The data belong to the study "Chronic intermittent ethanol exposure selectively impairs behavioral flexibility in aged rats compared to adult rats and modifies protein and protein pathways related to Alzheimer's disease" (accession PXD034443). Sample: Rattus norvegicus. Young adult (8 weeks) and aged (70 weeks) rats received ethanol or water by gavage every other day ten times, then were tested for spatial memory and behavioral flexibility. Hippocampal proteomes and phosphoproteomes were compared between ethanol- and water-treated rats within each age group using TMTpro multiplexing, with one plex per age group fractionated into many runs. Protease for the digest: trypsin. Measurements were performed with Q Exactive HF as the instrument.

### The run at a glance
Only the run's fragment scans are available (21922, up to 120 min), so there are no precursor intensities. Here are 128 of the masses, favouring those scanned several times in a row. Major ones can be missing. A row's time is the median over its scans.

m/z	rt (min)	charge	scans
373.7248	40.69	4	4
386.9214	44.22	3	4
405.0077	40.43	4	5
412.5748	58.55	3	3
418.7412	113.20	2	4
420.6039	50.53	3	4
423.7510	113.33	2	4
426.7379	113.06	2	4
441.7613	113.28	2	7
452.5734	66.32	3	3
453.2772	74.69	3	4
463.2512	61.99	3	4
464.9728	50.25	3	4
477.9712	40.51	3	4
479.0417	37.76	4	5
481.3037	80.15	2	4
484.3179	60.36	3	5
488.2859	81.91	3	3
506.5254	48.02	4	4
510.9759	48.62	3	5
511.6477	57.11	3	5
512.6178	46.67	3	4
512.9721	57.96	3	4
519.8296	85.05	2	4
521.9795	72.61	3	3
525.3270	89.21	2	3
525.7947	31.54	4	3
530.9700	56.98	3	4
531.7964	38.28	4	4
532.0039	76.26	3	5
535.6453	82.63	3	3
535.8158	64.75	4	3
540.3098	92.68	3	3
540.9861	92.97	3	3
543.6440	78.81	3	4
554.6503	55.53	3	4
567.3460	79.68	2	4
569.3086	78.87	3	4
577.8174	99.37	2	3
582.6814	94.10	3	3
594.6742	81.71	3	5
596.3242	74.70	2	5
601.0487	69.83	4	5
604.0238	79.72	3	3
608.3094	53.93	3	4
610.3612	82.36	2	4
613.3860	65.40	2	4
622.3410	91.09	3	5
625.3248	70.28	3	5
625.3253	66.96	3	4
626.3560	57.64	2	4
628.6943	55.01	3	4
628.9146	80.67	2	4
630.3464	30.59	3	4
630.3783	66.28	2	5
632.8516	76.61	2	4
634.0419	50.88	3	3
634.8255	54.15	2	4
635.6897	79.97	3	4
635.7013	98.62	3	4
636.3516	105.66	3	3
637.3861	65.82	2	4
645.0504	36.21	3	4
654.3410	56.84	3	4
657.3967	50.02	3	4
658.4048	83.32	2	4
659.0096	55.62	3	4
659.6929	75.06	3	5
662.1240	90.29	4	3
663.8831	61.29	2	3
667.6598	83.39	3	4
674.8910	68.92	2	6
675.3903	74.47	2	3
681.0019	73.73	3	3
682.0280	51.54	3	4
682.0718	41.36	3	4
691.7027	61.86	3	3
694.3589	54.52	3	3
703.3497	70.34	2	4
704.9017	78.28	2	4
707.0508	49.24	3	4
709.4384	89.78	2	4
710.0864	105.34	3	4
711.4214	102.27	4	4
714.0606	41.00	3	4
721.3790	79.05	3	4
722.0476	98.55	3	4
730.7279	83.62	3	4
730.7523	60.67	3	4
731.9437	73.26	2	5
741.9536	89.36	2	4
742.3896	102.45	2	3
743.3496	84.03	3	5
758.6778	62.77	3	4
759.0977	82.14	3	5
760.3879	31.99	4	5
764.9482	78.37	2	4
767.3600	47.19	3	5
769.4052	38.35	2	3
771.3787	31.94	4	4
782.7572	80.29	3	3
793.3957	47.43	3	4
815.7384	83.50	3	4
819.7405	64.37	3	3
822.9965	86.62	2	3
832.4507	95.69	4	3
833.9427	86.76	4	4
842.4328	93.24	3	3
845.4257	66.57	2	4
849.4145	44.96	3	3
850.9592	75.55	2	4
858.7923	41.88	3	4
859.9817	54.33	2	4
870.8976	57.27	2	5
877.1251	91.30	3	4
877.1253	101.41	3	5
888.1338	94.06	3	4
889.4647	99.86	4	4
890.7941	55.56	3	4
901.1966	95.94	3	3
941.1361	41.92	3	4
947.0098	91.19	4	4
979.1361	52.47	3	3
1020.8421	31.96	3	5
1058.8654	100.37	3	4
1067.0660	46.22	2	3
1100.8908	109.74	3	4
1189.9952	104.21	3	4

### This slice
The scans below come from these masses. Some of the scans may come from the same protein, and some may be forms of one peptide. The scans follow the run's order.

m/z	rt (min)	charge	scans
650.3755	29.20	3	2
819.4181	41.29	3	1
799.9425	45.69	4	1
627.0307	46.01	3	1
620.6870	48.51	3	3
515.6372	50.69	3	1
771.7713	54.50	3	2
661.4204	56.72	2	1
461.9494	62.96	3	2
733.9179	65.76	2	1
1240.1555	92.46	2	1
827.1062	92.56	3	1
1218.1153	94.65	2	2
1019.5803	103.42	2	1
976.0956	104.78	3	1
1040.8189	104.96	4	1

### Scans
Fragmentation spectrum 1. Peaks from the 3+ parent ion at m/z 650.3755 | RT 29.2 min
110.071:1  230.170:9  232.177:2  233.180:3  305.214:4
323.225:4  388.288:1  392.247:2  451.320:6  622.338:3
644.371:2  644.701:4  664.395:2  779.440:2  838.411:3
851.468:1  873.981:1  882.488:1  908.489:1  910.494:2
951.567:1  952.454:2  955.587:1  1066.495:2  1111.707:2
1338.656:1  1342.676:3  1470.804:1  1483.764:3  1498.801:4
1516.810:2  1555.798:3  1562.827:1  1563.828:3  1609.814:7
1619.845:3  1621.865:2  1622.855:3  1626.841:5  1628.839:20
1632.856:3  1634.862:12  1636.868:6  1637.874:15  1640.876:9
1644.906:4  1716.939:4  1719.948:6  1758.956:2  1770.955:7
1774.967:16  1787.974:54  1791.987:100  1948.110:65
Rank 1: [+304.2071]-STESENNK[+304.2071]K[+304.2071]
Conf.: fairly high
Source protein: NADH:ubiquinone oxidoreductase subunit V3 (Ndufv3, G3V644)
Peak annotations:
305.21,intact tag
392.25,b_1+
451.32,y_1+
622.34,b_3+
644.37,parent-H2O+++
644.70,parent-NH3+++
664.40,y_6++
779.44,y_8++
838.41,b_5+
952.45,b_6+
1066.50,b_7+
1111.71,y_4+
1470.80,a_8+
1498.80,b_8+

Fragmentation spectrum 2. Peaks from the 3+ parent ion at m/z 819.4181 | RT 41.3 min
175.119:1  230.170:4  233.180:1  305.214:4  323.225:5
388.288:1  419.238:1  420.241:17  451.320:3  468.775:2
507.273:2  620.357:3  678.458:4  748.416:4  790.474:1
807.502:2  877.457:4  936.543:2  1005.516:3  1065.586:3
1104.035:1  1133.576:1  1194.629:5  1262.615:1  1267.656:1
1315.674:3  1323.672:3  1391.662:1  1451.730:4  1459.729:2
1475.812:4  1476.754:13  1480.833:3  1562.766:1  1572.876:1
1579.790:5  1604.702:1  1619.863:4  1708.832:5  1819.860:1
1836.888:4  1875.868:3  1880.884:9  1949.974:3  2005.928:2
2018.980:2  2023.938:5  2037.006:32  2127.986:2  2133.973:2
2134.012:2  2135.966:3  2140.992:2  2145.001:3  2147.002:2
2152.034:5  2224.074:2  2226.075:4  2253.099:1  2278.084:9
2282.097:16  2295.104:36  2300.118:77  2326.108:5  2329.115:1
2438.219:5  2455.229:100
Rank 1: [+304.2071]-N[+0.9840]SLQEQQEEEEEARK[+304.2071]
Conf.: high
Source protein: Myosin-10 (Myh10, Q9JLT0)
Peak annotations:
305.21,intact tag
420.24,b_1+
451.32,y_1+
468.78,y_5++
507.27,b_2+
620.36,b_3+
678.46,y_3+
748.42,b_4+
790.47,y_4-NH3+
807.50,y_4+
877.46,b_5+
936.54,y_5+
1005.52,b_6+
1065.59,y_6+
1133.58,b_7+
1194.63,y_7+
1262.62,b_8+
1323.67,y_8+
1391.66,b_9+
1451.73,y_9+
1562.77,y_10-NH3+
1579.79,y_10+
1708.83,y_11+
1819.86,y_12-NH3+
1836.89,y_12+
1949.97,y_13+
2005.93,b_14+
2018.98,y_14-H2O+
2037.01,y_14+

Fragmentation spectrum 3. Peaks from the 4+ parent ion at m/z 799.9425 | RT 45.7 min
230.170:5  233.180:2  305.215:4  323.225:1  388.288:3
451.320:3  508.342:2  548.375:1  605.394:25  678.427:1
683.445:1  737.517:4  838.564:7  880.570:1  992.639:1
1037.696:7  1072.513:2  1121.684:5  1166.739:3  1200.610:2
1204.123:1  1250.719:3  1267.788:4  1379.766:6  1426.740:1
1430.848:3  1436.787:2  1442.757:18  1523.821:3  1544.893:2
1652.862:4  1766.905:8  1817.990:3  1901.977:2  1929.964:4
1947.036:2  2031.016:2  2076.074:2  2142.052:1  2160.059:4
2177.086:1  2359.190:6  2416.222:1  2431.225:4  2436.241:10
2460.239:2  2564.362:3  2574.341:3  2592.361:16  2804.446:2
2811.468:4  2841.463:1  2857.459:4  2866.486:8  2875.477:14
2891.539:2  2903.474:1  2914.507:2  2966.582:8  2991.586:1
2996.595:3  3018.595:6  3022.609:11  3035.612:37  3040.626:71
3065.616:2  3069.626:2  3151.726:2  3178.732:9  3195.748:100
Rank 1: [+304.2071]-K[+304.2071]TPGEEEGSENYTEK[+304.2071]PGK[+304.2071]
Conf.: high
Source protein: Calmin (Clmn, A0A8I5ZQ75)
Peak annotations:
305.22,intact tag
451.32,y_1+
508.34,y_2+
605.39,y_3+
737.52,b_1+
838.56,b_2+
992.64,b_4+
1037.70,y_4+
1121.68,b_5+
1166.74,y_5+
1250.72,b_6+
1267.79,y_6+
1379.77,b_7+
1430.85,y_7+
1436.79,b_8+
1523.82,b_9+
1544.89,y_8+
1652.86,b_10+
1766.91,b_11+
1817.99,y_11+
1901.98,a_12+
1929.96,b_12+
1947.04,y_12+
2031.02,b_13+
2076.07,y_13+
2142.05,b_14-H2O+
2160.06,b_14+
2359.19,y_16+
2460.24,y_17+
2564.36,a_15+
2574.34,b_15-H2O+
2592.36,b_15+

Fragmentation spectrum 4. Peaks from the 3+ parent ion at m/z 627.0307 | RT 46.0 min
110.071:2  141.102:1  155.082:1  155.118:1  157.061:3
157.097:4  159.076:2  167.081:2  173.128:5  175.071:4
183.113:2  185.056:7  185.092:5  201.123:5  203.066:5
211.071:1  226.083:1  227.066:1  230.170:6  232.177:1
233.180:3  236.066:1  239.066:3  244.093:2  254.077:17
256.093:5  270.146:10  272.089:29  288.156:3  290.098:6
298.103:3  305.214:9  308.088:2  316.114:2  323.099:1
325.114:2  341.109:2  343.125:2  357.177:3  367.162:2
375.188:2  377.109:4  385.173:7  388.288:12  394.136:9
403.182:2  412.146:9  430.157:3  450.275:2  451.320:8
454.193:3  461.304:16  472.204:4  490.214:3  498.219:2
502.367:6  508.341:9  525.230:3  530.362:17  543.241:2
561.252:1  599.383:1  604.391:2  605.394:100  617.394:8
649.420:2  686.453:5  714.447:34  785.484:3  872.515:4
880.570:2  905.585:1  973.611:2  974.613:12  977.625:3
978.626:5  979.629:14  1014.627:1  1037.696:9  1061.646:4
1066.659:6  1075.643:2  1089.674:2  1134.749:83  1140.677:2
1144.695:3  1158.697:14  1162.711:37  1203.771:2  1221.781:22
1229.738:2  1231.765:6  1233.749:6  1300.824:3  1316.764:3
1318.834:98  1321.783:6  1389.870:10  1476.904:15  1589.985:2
Rank 1: DSSLSAPSPK[+304.2071]PGK[+304.2071]
Conf.: high
Source protein: Anillin, actin binding protein (Anln, A0A8I6AE50)
Peak annotations:
155.08,int(PG)
157.10,int(PS-CO)
159.08,int(SA)
167.08,int(PS-H2O)
173.13,int(SL-CO)
175.07,a_2+
183.11,int(SL-H2O)
185.06,b_2-H2O+
185.09,int(PS)
201.12,int(SL)
203.07,b_2+
270.15,int(SSL-H2O)
272.09,b_3-H2O+
288.16,int(SSL)
290.10,b_3+
305.21,intact tag
375.19,a_4+
385.17,b_4-H2O+
403.18,b_4+
451.32,y_1+
472.20,b_5-H2O+
490.21,b_5+
502.37,int(PK[+304.2071]-CO)
508.34,y_2+
530.36,int(PK[+304.2071])
543.24,b_6-H2O+
561.25,b_6+
599.38,int(SPK[+304.2071]-H2O)
605.39,y_3+
617.39,int(SPK[+304.2071])
714.45,int(PSPK[+304.2071])
1037.70,y_4+
1134.75,y_5+
1203.77,y_6-H2O+
1221.78,y_6+
1300.82,y_7-H2O+
1318.83,y_7+
1389.87,y_8+
1476.90,y_9+
1589.99,y_10+

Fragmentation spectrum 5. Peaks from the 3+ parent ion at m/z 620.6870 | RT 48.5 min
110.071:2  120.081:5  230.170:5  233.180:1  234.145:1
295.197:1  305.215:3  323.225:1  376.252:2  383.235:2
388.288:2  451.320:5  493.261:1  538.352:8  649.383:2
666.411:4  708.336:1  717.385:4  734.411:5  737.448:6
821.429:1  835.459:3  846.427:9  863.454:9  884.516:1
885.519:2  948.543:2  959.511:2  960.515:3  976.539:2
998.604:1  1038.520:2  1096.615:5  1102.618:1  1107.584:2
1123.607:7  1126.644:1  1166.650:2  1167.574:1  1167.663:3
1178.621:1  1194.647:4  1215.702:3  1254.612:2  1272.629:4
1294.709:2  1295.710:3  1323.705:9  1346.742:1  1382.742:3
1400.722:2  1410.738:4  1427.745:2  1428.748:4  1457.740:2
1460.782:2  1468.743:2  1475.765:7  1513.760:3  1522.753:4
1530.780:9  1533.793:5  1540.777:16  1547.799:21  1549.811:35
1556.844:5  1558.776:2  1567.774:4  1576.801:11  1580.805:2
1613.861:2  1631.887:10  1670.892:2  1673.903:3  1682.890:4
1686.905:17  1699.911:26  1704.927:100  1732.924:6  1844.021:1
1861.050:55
Rank 1: [+304.2071]-ASRDEIFAQSK[+304.2071]
Conf.: fairly high
Source protein: Myosin-10 (Myh10, Q9JLT0)
Peak annotations:
120.08,imm. F
305.22,intact tag
376.25,b_1+
451.32,y_1+
538.35,y_2+
649.38,y_3-NH3+
666.41,y_3+
717.39,b_4-NH3+
734.41,b_4+
737.45,y_4+
835.46,a_5+
846.43,b_5-NH3+
863.45,b_5+
884.52,y_5+
948.54,a_6+
959.51,b_6-NH3+
976.54,b_6+
1123.61,b_7+
1126.64,y_7+
1166.65,a_8+
1194.65,b_8+

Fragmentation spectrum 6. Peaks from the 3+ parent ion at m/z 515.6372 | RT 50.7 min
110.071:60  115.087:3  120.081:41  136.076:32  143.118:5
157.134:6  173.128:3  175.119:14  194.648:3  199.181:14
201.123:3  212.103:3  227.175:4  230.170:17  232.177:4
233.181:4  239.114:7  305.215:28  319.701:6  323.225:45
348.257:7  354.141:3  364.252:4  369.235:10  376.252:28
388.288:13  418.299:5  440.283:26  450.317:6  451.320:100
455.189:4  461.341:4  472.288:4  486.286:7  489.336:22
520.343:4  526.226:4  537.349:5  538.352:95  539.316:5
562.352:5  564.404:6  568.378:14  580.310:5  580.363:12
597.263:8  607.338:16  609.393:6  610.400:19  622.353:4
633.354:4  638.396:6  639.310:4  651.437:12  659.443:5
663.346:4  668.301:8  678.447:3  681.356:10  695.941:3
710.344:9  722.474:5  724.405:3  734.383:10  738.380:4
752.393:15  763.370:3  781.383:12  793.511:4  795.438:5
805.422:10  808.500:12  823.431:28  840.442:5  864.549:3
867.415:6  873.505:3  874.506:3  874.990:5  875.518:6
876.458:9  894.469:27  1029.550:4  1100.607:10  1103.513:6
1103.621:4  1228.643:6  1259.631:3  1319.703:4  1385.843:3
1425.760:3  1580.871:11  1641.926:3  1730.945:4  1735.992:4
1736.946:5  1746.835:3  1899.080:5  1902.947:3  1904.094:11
Rank 1: LLDTHTAAALSK[+304.2071]
Conf.: high
Source protein: NADH:ubiquinone oxidoreductase subunit V3 (Ndufv3, G3V644)
Peak annotations:
110.07,imm. H
199.18,a_2+
227.18,b_2+
305.22,intact tag
354.14,int(DTH)
451.32,y_1+
455.19,int(DTHT)
520.34,y_2-H2O+
538.35,y_2+
580.31,b_5+
651.44,y_3+
663.35,b_6-H2O+
681.36,b_6+
722.47,y_4+
724.41,a_7+
734.38,b_7-H2O+
752.39,b_7+
793.51,y_5+
795.44,a_8+
805.42,b_8-H2O+
823.43,b_8+
864.55,y_6+
876.46,b_9-H2O+
894.47,b_9+

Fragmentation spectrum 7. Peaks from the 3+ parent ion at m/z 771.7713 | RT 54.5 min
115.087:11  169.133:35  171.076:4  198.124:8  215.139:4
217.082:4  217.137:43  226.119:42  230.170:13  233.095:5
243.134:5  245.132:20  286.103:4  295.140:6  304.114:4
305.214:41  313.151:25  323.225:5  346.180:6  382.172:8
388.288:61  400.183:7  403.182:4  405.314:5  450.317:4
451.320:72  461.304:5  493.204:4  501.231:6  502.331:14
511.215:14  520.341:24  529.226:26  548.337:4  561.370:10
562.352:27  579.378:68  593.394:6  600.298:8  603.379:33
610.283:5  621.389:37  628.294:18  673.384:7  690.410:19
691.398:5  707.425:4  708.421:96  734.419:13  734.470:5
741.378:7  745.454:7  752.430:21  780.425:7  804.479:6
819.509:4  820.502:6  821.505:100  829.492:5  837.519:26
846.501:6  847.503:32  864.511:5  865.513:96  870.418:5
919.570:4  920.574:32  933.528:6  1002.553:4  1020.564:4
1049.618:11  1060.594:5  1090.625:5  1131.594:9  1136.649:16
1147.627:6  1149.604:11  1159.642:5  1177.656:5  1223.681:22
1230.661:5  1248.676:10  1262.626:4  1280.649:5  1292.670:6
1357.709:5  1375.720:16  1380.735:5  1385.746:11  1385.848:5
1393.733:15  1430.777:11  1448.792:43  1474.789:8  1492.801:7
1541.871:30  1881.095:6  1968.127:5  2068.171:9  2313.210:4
Rank 1: LMTSK[+304.2071]PQSSEVLEQK[+304.2071]
Conf.: high
Source protein: NADH:ubiquinone oxidoreductase subunit V3 (Ndufv3, G3V644)
Peak annotations:
198.12,int(PQ-CO)
215.14,int(LE-CO)
217.08,int(SE)
217.14,a_2+
226.12,int(PQ)
233.10,int(MT)
243.13,int(LE)
245.13,b_2+
286.10,int(SSE-H2O)
295.14,int(PQS-H2O)
304.11,int(SSE)
305.21,intact tag
313.15,int(PQS)
346.18,b_3+
400.18,int(PQSS)
403.18,int(SSEV)
451.32,y_1+
502.33,int(SK[+304.2071]-H2O)
520.34,int(SK[+304.2071])
529.23,int(PQSSE)
561.37,y_2-H2O+
562.35,y_2-NH3+
579.38,y_2+
603.38,int(TSK[+304.2071]-H2O)
621.39,int(TSK[+304.2071])
628.29,int(PQSSEV)
690.41,y_3-H2O+
691.40,y_3-NH3+
708.42,y_3+
745.45,int(SK[+304.2071]PQ)
752.43,int(MTSK[+304.2071])
804.48,y_4-NH3+
821.51,y_4+
837.52,a_5+
847.50,b_5-H2O+
865.51,b_5+
920.57,y_5+
1049.62,y_6+
1090.63,b_7+
1136.65,y_7+
1159.64,b_8-H2O+
1177.66,b_8+
1223.68,y_8+
1375.72,b_10-H2O+
1393.73,b_10+
1430.78,y_10-H2O+
1448.79,y_10+
1474.79,b_11-H2O+
1492.80,b_11+
1881.10,y_11+
1968.13,y_12+

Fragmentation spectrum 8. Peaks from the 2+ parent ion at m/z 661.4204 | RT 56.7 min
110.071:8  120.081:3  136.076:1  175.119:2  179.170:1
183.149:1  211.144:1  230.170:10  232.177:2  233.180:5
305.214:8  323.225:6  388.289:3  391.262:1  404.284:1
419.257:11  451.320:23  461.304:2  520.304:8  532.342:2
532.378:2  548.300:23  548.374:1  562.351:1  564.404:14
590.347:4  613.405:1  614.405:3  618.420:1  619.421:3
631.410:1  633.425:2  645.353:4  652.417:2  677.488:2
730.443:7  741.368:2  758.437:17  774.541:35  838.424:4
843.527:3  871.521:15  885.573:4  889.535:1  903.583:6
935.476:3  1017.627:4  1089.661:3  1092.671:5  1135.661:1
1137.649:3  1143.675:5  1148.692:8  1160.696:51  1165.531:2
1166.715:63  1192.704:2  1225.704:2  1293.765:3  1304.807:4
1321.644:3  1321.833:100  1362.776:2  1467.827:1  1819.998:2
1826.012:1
Rank 1: [+304.2071]-ADGPLLK[+304.2071]
Conf.: fairly high
Source protein: Anillin, actin binding protein (Anln, A0A8I6AE50)
Peak annotations:
305.21,intact tag
451.32,y_1+
520.30,a_3+
548.30,b_3+
564.40,y_2+
645.35,b_4+
652.42,parent-H2O++
677.49,y_3+
730.44,a_5+
758.44,b_5+
774.54,y_4+
843.53,a_6+
871.52,b_6+
1321.83,parent+

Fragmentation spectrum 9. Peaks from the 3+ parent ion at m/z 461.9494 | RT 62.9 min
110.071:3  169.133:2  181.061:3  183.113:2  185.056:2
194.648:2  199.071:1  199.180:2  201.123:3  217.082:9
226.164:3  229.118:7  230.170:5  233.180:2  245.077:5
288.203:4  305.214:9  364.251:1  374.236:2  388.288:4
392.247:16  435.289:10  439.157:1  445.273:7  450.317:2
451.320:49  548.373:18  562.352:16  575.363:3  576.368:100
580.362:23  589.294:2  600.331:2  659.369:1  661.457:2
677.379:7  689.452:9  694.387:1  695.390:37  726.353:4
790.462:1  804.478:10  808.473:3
Rank 1: [+304.2071]-SALLDEK[+304.2071]
Conf.: fairly high
Source protein: Myosin-10 (Myh10, Q9JLT0)
Peak annotations:
201.12,int(LD-CO)
217.08,int(DE-CO)
226.16,y_1++
229.12,int(LD)
245.08,int(DE)
305.21,intact tag
364.25,a_1+
392.25,b_1+
435.29,a_2+
445.27,b_2-H2O+
451.32,y_1+
548.37,a_3+
562.35,y_2-H2O+
576.37,b_3+
580.36,y_2+
661.46,a_4+
677.38,y_3-H2O+
689.45,b_4+
695.39,y_3+
790.46,y_4-H2O+
804.48,b_5+
808.47,y_4+

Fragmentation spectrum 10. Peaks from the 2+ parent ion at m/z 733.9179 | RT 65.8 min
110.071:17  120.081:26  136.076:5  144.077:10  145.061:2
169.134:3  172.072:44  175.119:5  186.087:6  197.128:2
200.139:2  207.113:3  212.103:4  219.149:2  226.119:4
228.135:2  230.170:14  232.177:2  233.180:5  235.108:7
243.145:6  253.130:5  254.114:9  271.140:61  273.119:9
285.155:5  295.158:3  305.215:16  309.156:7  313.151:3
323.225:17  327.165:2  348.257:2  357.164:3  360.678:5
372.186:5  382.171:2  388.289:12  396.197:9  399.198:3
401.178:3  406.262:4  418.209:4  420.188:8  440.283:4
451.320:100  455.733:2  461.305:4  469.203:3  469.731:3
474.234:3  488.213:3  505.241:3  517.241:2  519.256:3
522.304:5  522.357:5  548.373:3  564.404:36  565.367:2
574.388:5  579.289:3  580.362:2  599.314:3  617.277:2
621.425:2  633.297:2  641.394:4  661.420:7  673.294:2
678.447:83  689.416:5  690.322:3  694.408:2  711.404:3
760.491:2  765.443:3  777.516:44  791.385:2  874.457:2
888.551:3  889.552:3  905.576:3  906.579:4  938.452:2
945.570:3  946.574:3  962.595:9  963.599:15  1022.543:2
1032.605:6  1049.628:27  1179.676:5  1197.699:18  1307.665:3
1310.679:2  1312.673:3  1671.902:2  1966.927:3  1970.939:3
Rank 1: NGVFSGQVNIK[+304.2071]
Conf.: high
Source protein: Anillin, actin binding protein (Anln, A0A8I6AE50)
Peak annotations:
120.08,imm. F
144.08,a_2+
145.06,int(SG)
172.07,b_2+
186.09,int(GQ)
200.14,int(QV-CO)
207.11,int(FS-CO)
228.14,int(QV)
235.11,int(FS)
243.15,a_3+
253.13,b_3-H2O+
254.11,b_3-NH3+
271.14,b_3+
273.12,int(SGQ)
285.16,int(GQV)
305.22,intact tag
372.19,int(SGQV)
399.20,int(GQVN)
401.18,b_4-NH3+
418.21,b_4+
420.19,int(FSGQ)
451.32,y_1+
488.21,b_5-NH3+
505.24,b_5+
564.40,y_2+
661.42,y_3-NH3+
673.29,b_7-NH3+
678.45,y_3+
690.32,b_7+
760.49,y_4-NH3+
777.52,y_4+
888.55,y_5-NH3+
889.55,y_5-NH3+ 13C
905.58,y_5+
945.57,y_6-NH3+
946.57,y_6-NH3+ 13C
962.60,y_6+
1032.61,y_7-NH3+
1049.63,y_7+
1179.68,y_8-NH3+

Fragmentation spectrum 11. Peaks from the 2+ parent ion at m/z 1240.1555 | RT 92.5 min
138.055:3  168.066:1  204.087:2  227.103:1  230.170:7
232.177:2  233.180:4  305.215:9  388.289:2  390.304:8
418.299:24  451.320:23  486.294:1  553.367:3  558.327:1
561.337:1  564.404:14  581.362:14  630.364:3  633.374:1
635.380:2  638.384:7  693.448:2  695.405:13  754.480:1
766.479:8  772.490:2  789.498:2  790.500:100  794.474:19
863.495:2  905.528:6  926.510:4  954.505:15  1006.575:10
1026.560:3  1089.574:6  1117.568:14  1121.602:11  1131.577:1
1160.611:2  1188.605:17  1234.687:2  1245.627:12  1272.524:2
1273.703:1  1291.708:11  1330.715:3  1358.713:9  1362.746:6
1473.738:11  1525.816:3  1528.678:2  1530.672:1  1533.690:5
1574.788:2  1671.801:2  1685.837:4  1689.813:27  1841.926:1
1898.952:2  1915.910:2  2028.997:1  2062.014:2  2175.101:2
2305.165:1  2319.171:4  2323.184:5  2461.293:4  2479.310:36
Rank 1: [+304.2071]-LYGGVC[+57.0215]YAGIDTDPELK[+304.2071]
Conf.: high
Source protein: Cytoplasmic polyadenylation element binding protein 2 (Cpeb2, A0ABK0LST5)
Peak annotations:
227.10,int(PE)
305.22,intact tag
390.30,a_1+
418.30,b_1+
451.32,y_1+
553.37,a_2+
564.40,y_2+
581.36,b_2+
638.38,b_3+
693.45,y_3+
695.41,b_4+
766.48,a_5+
772.49,y_4-H2O+
790.50,y_4+
794.47,b_5+
905.53,y_5+
926.51,a_6+
954.51,b_6+
1006.58,y_6+
1089.57,a_7+
1117.57,b_7+
1121.60,y_7+
1160.61,a_8+
1188.61,b_8+
1234.69,y_8+
1245.63,b_9+
1273.70,y_9-H2O+
1291.71,y_9+
1330.72,a_10+
1358.71,b_10+
1362.75,y_10+
1473.74,b_11+
1525.82,y_11+
1574.79,b_12+
1671.80,b_13-H2O+
1685.84,y_12+
1689.81,b_13+
1841.93,y_14+
1898.95,y_15+
1915.91,b_15+
2029.00,b_16+
2062.01,y_16+
2479.31,parent+

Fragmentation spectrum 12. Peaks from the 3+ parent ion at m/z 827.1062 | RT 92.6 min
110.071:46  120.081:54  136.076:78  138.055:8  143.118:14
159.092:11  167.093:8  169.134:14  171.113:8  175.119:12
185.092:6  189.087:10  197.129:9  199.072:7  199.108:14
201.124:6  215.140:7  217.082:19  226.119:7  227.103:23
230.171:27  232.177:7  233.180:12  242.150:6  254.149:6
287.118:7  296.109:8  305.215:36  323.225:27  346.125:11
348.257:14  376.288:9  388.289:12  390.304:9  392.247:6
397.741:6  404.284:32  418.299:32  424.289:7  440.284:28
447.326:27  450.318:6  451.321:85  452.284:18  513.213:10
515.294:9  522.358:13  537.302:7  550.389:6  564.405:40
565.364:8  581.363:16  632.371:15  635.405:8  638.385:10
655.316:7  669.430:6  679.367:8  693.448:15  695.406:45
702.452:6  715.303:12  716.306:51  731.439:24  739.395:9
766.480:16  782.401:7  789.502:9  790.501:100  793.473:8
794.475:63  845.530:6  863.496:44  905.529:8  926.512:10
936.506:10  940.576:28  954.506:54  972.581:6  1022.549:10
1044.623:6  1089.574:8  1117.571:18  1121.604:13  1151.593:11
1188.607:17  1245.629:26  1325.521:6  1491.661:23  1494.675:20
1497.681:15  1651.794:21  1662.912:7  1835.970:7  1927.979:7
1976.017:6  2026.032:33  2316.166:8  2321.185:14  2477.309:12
The same neutral mass as scan 11, in a different charge state and at about the same time. The peaks in common include scan 11's b_8+, b_9+, y_1+, y_2+, y_3+, y_4+, y_5+ and y_7+.
Rank 1: [+304.2071]-LYGGVC[+57.0215]YAGIDTDPELK[+304.2071]
Conf.: high
Source protein: Cytoplasmic polyadenylation element binding protein 2 (Cpeb2, A0ABK0LST5)
Peak annotations:
136.08,imm. Y
242.15,int(AGI)
305.22,intact tag
390.30,a_1+
418.30,b_1+
451.32,y_1+
564.41,y_2+
581.36,b_2+
638.39,b_3+
693.45,y_3+
695.41,b_4+
766.48,a_5+
790.50,y_4+
794.48,b_5+
905.53,y_5+
926.51,a_6+
954.51,b_6+
1089.57,a_7+
1117.57,b_7+
1121.60,y_7+
1188.61,b_8+
1245.63,b_9+
Probably co-isolated: [+304.2071]-QQAVLQAGVVDYETFAK[+304.2071] [z=3] - y_2+ 522.36, b_3+ 632.37, y_3+ 669.43, b_4+ 731.44, b_6+ 972.58

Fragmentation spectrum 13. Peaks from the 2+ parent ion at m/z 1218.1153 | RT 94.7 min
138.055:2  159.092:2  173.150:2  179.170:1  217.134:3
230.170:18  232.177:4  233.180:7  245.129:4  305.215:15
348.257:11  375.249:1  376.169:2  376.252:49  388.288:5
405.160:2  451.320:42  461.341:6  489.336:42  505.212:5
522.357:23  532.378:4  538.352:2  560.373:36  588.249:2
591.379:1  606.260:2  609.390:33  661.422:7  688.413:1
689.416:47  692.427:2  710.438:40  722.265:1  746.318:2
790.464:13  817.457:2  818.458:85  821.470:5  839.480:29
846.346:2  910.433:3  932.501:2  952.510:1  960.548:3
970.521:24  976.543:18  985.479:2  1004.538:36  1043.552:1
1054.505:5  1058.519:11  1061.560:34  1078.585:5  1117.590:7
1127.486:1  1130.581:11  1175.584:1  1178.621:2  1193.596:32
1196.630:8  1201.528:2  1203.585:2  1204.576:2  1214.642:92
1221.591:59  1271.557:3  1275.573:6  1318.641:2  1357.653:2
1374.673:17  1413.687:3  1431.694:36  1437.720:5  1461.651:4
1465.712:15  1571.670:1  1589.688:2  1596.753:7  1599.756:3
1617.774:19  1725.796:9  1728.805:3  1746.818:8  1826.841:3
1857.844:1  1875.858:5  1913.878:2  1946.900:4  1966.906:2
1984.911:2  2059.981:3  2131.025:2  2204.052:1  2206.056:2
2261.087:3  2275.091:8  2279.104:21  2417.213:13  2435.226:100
Rank 1: [+304.2071]-ALAEEWGC[+57.0215]PFMETSAK[+304.2071]
Conf.: high
Source protein: a variant or close relative of Ras-related protein Rap-2b (Rap2b, P61227)
Peak annotations:
159.09,imm. W
217.13,int(PF-CO)
245.13,int(PF)
305.22,intact tag
348.26,a_1+
376.17,int(PFM)
376.25,b_1+
405.16,int(C[+57.0215]PF)
451.32,y_1+
461.34,a_2+
489.34,b_2+
505.21,int(PFME)
522.36,y_2+
532.38,a_3+
560.37,b_3+
591.38,y_3-H2O+
606.26,int(PFMET)
609.39,y_3+
661.42,a_4+
689.42,b_4+
692.43,y_4-H2O+
710.44,y_4+
790.46,a_5+
818.46,b_5+
821.47,y_5-H2O+
839.48,y_5+
952.51,y_6-H2O+
970.52,y_6+
976.54,a_6+
1004.54,b_6+
1043.55,b_7-H2O+
1061.56,b_7+
1117.59,y_7+
1193.60,a_8+
1196.63,y_8-H2O+
1203.59,b_8-H2O+
1214.64,y_8+
1221.59,b_8+
1318.64,b_9+
1357.65,y_9-NH3+
1374.67,y_9+
1413.69,y_10-H2O+
1431.69,y_10+
1437.72,a_10+
1465.71,b_10+
1596.75,b_11+
1599.76,y_11-H2O+
1617.77,y_11+
1725.80,b_12+
1728.81,y_12-H2O+
1746.82,y_12+
1826.84,b_13+
1857.84,y_13-H2O+
1875.86,y_13+
1913.88,b_14+
1946.90,y_14+
1966.91,b_15-H2O+
1984.91,b_15+
2059.98,y_15+
2435.23,parent+

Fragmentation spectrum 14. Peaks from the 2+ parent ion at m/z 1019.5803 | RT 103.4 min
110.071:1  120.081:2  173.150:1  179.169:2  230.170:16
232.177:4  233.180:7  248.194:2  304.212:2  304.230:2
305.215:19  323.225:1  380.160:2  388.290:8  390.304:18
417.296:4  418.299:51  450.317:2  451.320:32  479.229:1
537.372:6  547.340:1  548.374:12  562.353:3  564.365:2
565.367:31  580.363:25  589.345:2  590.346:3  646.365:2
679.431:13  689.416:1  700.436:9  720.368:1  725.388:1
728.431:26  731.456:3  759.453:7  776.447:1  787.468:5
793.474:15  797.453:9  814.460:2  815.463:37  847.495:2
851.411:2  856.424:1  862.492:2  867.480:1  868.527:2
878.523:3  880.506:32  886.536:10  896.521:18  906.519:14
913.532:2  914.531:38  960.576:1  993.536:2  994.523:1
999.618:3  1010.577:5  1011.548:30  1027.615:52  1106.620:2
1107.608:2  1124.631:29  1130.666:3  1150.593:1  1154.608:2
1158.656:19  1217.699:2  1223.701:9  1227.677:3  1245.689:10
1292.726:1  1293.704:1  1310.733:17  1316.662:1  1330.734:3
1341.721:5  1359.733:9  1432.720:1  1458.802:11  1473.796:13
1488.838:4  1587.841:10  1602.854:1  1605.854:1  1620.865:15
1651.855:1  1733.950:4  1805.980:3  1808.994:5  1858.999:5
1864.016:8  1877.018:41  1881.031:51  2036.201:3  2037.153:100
Rank 1: [+304.2071]-LFYSVLMSNVEK[+304.2071]
Conf.: high
Source protein: NADP-dependent malic enzyme (Me1, P13697)
Peak annotations:
120.08,imm. F
305.22,intact tag
390.30,a_1+
418.30,b_1+
451.32,y_1+
537.37,a_2+
562.35,y_2-H2O+
565.37,b_2+
580.36,y_2+
679.43,y_3+
700.44,a_3+
728.43,b_3+
776.45,y_4-NH3+
787.47,a_4+
793.47,y_4+
797.45,b_4-H2O+
815.46,b_4+
862.49,y_5-H2O+
880.51,y_5+
886.54,a_5+
896.52,b_5-H2O+
914.53,b_5+
993.54,y_6-H2O+
994.52,y_6-NH3+
999.62,a_6+
1010.58,parent-H2O++
1011.55,y_6+
1027.62,b_6+
1106.62,y_7-H2O+
1107.61,y_7-NH3+
1124.63,y_7+
1130.67,a_7+
1158.66,b_7+
1217.70,a_8+
1223.70,y_8+
1227.68,b_8-H2O+
1245.69,b_8+
1292.73,y_9-H2O+
1293.70,y_9-NH3+
1310.73,y_9+
1341.72,b_9-H2O+
1359.73,b_9+
1458.80,b_10+
1473.80,y_10+
1587.84,b_11+
1602.85,y_11-H2O+
1620.87,y_11+

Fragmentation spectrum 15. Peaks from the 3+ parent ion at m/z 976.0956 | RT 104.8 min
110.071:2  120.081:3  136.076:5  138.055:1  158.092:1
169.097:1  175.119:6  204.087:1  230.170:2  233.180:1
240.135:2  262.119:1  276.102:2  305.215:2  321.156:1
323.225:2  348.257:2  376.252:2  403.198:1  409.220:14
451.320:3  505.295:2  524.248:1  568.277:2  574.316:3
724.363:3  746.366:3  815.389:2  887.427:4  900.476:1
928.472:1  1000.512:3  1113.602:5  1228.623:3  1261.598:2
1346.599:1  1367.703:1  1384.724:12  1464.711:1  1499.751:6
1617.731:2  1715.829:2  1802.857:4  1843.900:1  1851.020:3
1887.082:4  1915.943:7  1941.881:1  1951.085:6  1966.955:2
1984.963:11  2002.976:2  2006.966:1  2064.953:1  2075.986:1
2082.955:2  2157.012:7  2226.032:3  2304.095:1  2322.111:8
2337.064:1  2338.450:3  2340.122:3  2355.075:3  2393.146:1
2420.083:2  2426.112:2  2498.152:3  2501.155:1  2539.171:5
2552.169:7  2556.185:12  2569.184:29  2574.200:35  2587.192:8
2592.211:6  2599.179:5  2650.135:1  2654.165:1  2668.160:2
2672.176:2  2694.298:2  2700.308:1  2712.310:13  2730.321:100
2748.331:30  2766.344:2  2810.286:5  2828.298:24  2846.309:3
Rank 1: [+304.2071]-AES[+79.9663]GDS[+79.9663]LSSEDRDLLYSIDAYR
Conf.: fairly high
Source protein: Anillin, actin binding protein (Anln, A0A8I6AE50)
Peak annotations:
136.08,imm. Y
158.09,y_1-NH3+
175.12,y_1+
305.22,intact tag
321.16,y_2-NH3+
348.26,a_1+
376.25,b_1+
409.22,y_3+
505.30,b_2+
524.25,y_4+
574.32,b_3-H3PO4+
724.36,y_6+
746.37,b_5-H3PO4+
887.43,y_7+
1000.51,y_8+
1113.60,y_9+
1228.62,y_10+
1367.70,y_11-NH3+
1384.72,y_11+
1499.75,y_12+
1715.83,y_14+
1802.86,y_15+
1915.94,y_16+
1941.88,b_15-H3PO4+
1984.96,y_17-H3PO4+
2082.96,y_17+
2157.01,y_19-H3PO4+
2420.08,b_19-H3PO4+
2654.17,b_21-H3PO4+

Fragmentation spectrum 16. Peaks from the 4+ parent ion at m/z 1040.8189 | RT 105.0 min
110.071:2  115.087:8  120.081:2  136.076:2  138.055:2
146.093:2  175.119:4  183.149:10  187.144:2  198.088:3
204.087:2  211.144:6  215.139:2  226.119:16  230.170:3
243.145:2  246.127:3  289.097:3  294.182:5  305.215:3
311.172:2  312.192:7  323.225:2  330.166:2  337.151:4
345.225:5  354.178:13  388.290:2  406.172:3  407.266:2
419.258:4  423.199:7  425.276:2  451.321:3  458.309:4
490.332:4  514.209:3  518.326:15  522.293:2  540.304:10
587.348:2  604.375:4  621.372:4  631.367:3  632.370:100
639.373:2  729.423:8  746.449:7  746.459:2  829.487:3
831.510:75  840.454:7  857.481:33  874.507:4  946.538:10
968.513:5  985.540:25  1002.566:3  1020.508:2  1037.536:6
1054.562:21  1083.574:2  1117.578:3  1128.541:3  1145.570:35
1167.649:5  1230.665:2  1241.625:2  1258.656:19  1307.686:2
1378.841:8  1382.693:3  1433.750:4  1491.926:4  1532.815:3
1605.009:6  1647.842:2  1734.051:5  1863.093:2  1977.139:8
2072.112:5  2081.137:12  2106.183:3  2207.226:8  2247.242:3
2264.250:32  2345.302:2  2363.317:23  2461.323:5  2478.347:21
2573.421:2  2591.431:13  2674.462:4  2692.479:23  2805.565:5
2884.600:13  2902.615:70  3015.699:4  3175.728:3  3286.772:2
Rank 1: [+304.2071]-GGVNPQQC[+57.0215]LPITLDVGTENEELLK[+304.2071]DPLYIGLR
Conf.: high
Source protein: NADP-dependent malic enzyme (Me1, P13697)
Peak annotations:
136.08,imm. Y
175.12,y_1+
183.15,int(LP-CO)
187.14,int(IT-CO)
211.14,int(LP)
215.14,int(IT)
226.12,int(PQ)
289.10,int(QC[+57.0215])
294.18,int(PIT-H2O)
305.22,intact tag
311.17,int(VNP)
312.19,int(PIT)
330.17,int(TLD)
345.23,y_3+
354.18,int(PQQ)
419.26,b_2+
425.28,int(LPIT)
458.31,y_4+
490.33,a_3+
514.21,int(PQQC[+57.0215])
518.33,b_3+
540.30,int(PITLD)
604.38,a_4+
621.37,y_5+
632.37,b_4+
639.37,int(PITLDV)
729.42,b_5+
746.46,y_10++
829.49,a_6+
831.51,y_7+
840.45,b_6-NH3+
857.48,b_6+
946.54,y_8+
968.51,b_7-NH3+
985.54,b_7+
1117.58,a_8+
1128.54,b_8-NH3+
1145.57,b_8+
1230.67,y_19-H2O++
1241.63,b_9-NH3+
1258.66,b_9+
1378.84,y_9+
1491.93,y_10+
1605.01,y_11+
1734.05,y_12+
1863.09,y_13+
1977.14,y_14+
2106.18,y_15+
2207.23,y_16+
2264.25,y_17+
2345.30,y_18-H2O+
2363.32,y_18+
2461.32,y_19-NH3+
2478.35,y_19+
2573.42,y_20-H2O+
2591.43,y_20+
2674.46,y_21-H2O+
2692.48,y_21+
2805.57,y_22+
2884.60,y_23-H2O+
2902.62,y_23+
3015.70,y_24+
3175.73,y_25+
3286.77,y_26-NH3+

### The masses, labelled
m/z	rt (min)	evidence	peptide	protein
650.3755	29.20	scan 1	[+304.2071]-STESENNK[+304.2071]K[+304.2071]	Ndufv3
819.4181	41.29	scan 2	[+304.2071]-N[+0.9840]SLQEQQEEEEEARK[+304.2071]	Myh10
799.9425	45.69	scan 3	[+304.2071]-K[+304.2071]TPGEEEGSENYTEK[+304.2071]PGK[+304.2071]	Clmn
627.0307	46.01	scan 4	DSSLSAPSPK[+304.2071]PGK[+304.2071]	Anln
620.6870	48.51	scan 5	[+304.2071]-ASRDEIFAQSK[+304.2071]	Myh10
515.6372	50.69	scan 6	LLDTHTAAALSK[+304.2071]	Ndufv3
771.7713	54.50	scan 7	LMTSK[+304.2071]PQSSEVLEQK[+304.2071]	Ndufv3
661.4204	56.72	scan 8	[+304.2071]-ADGPLLK[+304.2071]	Anln
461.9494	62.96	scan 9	[+304.2071]-SALLDEK[+304.2071]	Myh10
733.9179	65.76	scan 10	NGVFSGQVNIK[+304.2071]	Anln
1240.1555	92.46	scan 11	[+304.2071]-LYGGVC[+57.0215]YAGIDTDPELK[+304.2071]	Cpeb2
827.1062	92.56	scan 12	[+304.2071]-LYGGVC[+57.0215]YAGIDTDPELK[+304.2071]	Cpeb2
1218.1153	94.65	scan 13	[+304.2071]-ALAEEWGC[+57.0215]PFMETSAK[+304.2071]	a variant or close relative of Rap2b
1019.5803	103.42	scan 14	[+304.2071]-LFYSVLMSNVEK[+304.2071]	Me1
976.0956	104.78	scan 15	[+304.2071]-AES[+79.9663]GDS[+79.9663]LSSEDRDLLYSIDAYR	Anln
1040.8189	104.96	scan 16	[+304.2071]-GGVNPQQC[+57.0215]LPITLDVGTENEELLK[+304.2071]DPLYIGLR	Me1

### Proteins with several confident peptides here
- Scans 1, 6 and 7: 3 peptides of NADH:ubiquinone oxidoreductase subunit V3 (Ndufv3, G3V644). These scans cover residues 36-44, 68-79 and 237-251 of its 458 residues.
- Scans 2, 5 and 9: 3 peptides of Myosin-10 (Myh10, Q9JLT0). These scans cover residues 1346-1360, 1666-1676 and 1725-1731 of its 1976 residues.
- Scans 4, 8, 10 and 15: 4 peptides of Anillin, actin binding protein (Anln, A0A8I6AE50). These scans cover residues 270-276, 625-637, 646-667 and 697-707 of its 1134 residues.
- Scans 14 and 16: 2 peptides of NADP-dependent malic enzyme (Me1, P13697). These scans cover residues 85-96 and 181-212 of its 572 residues.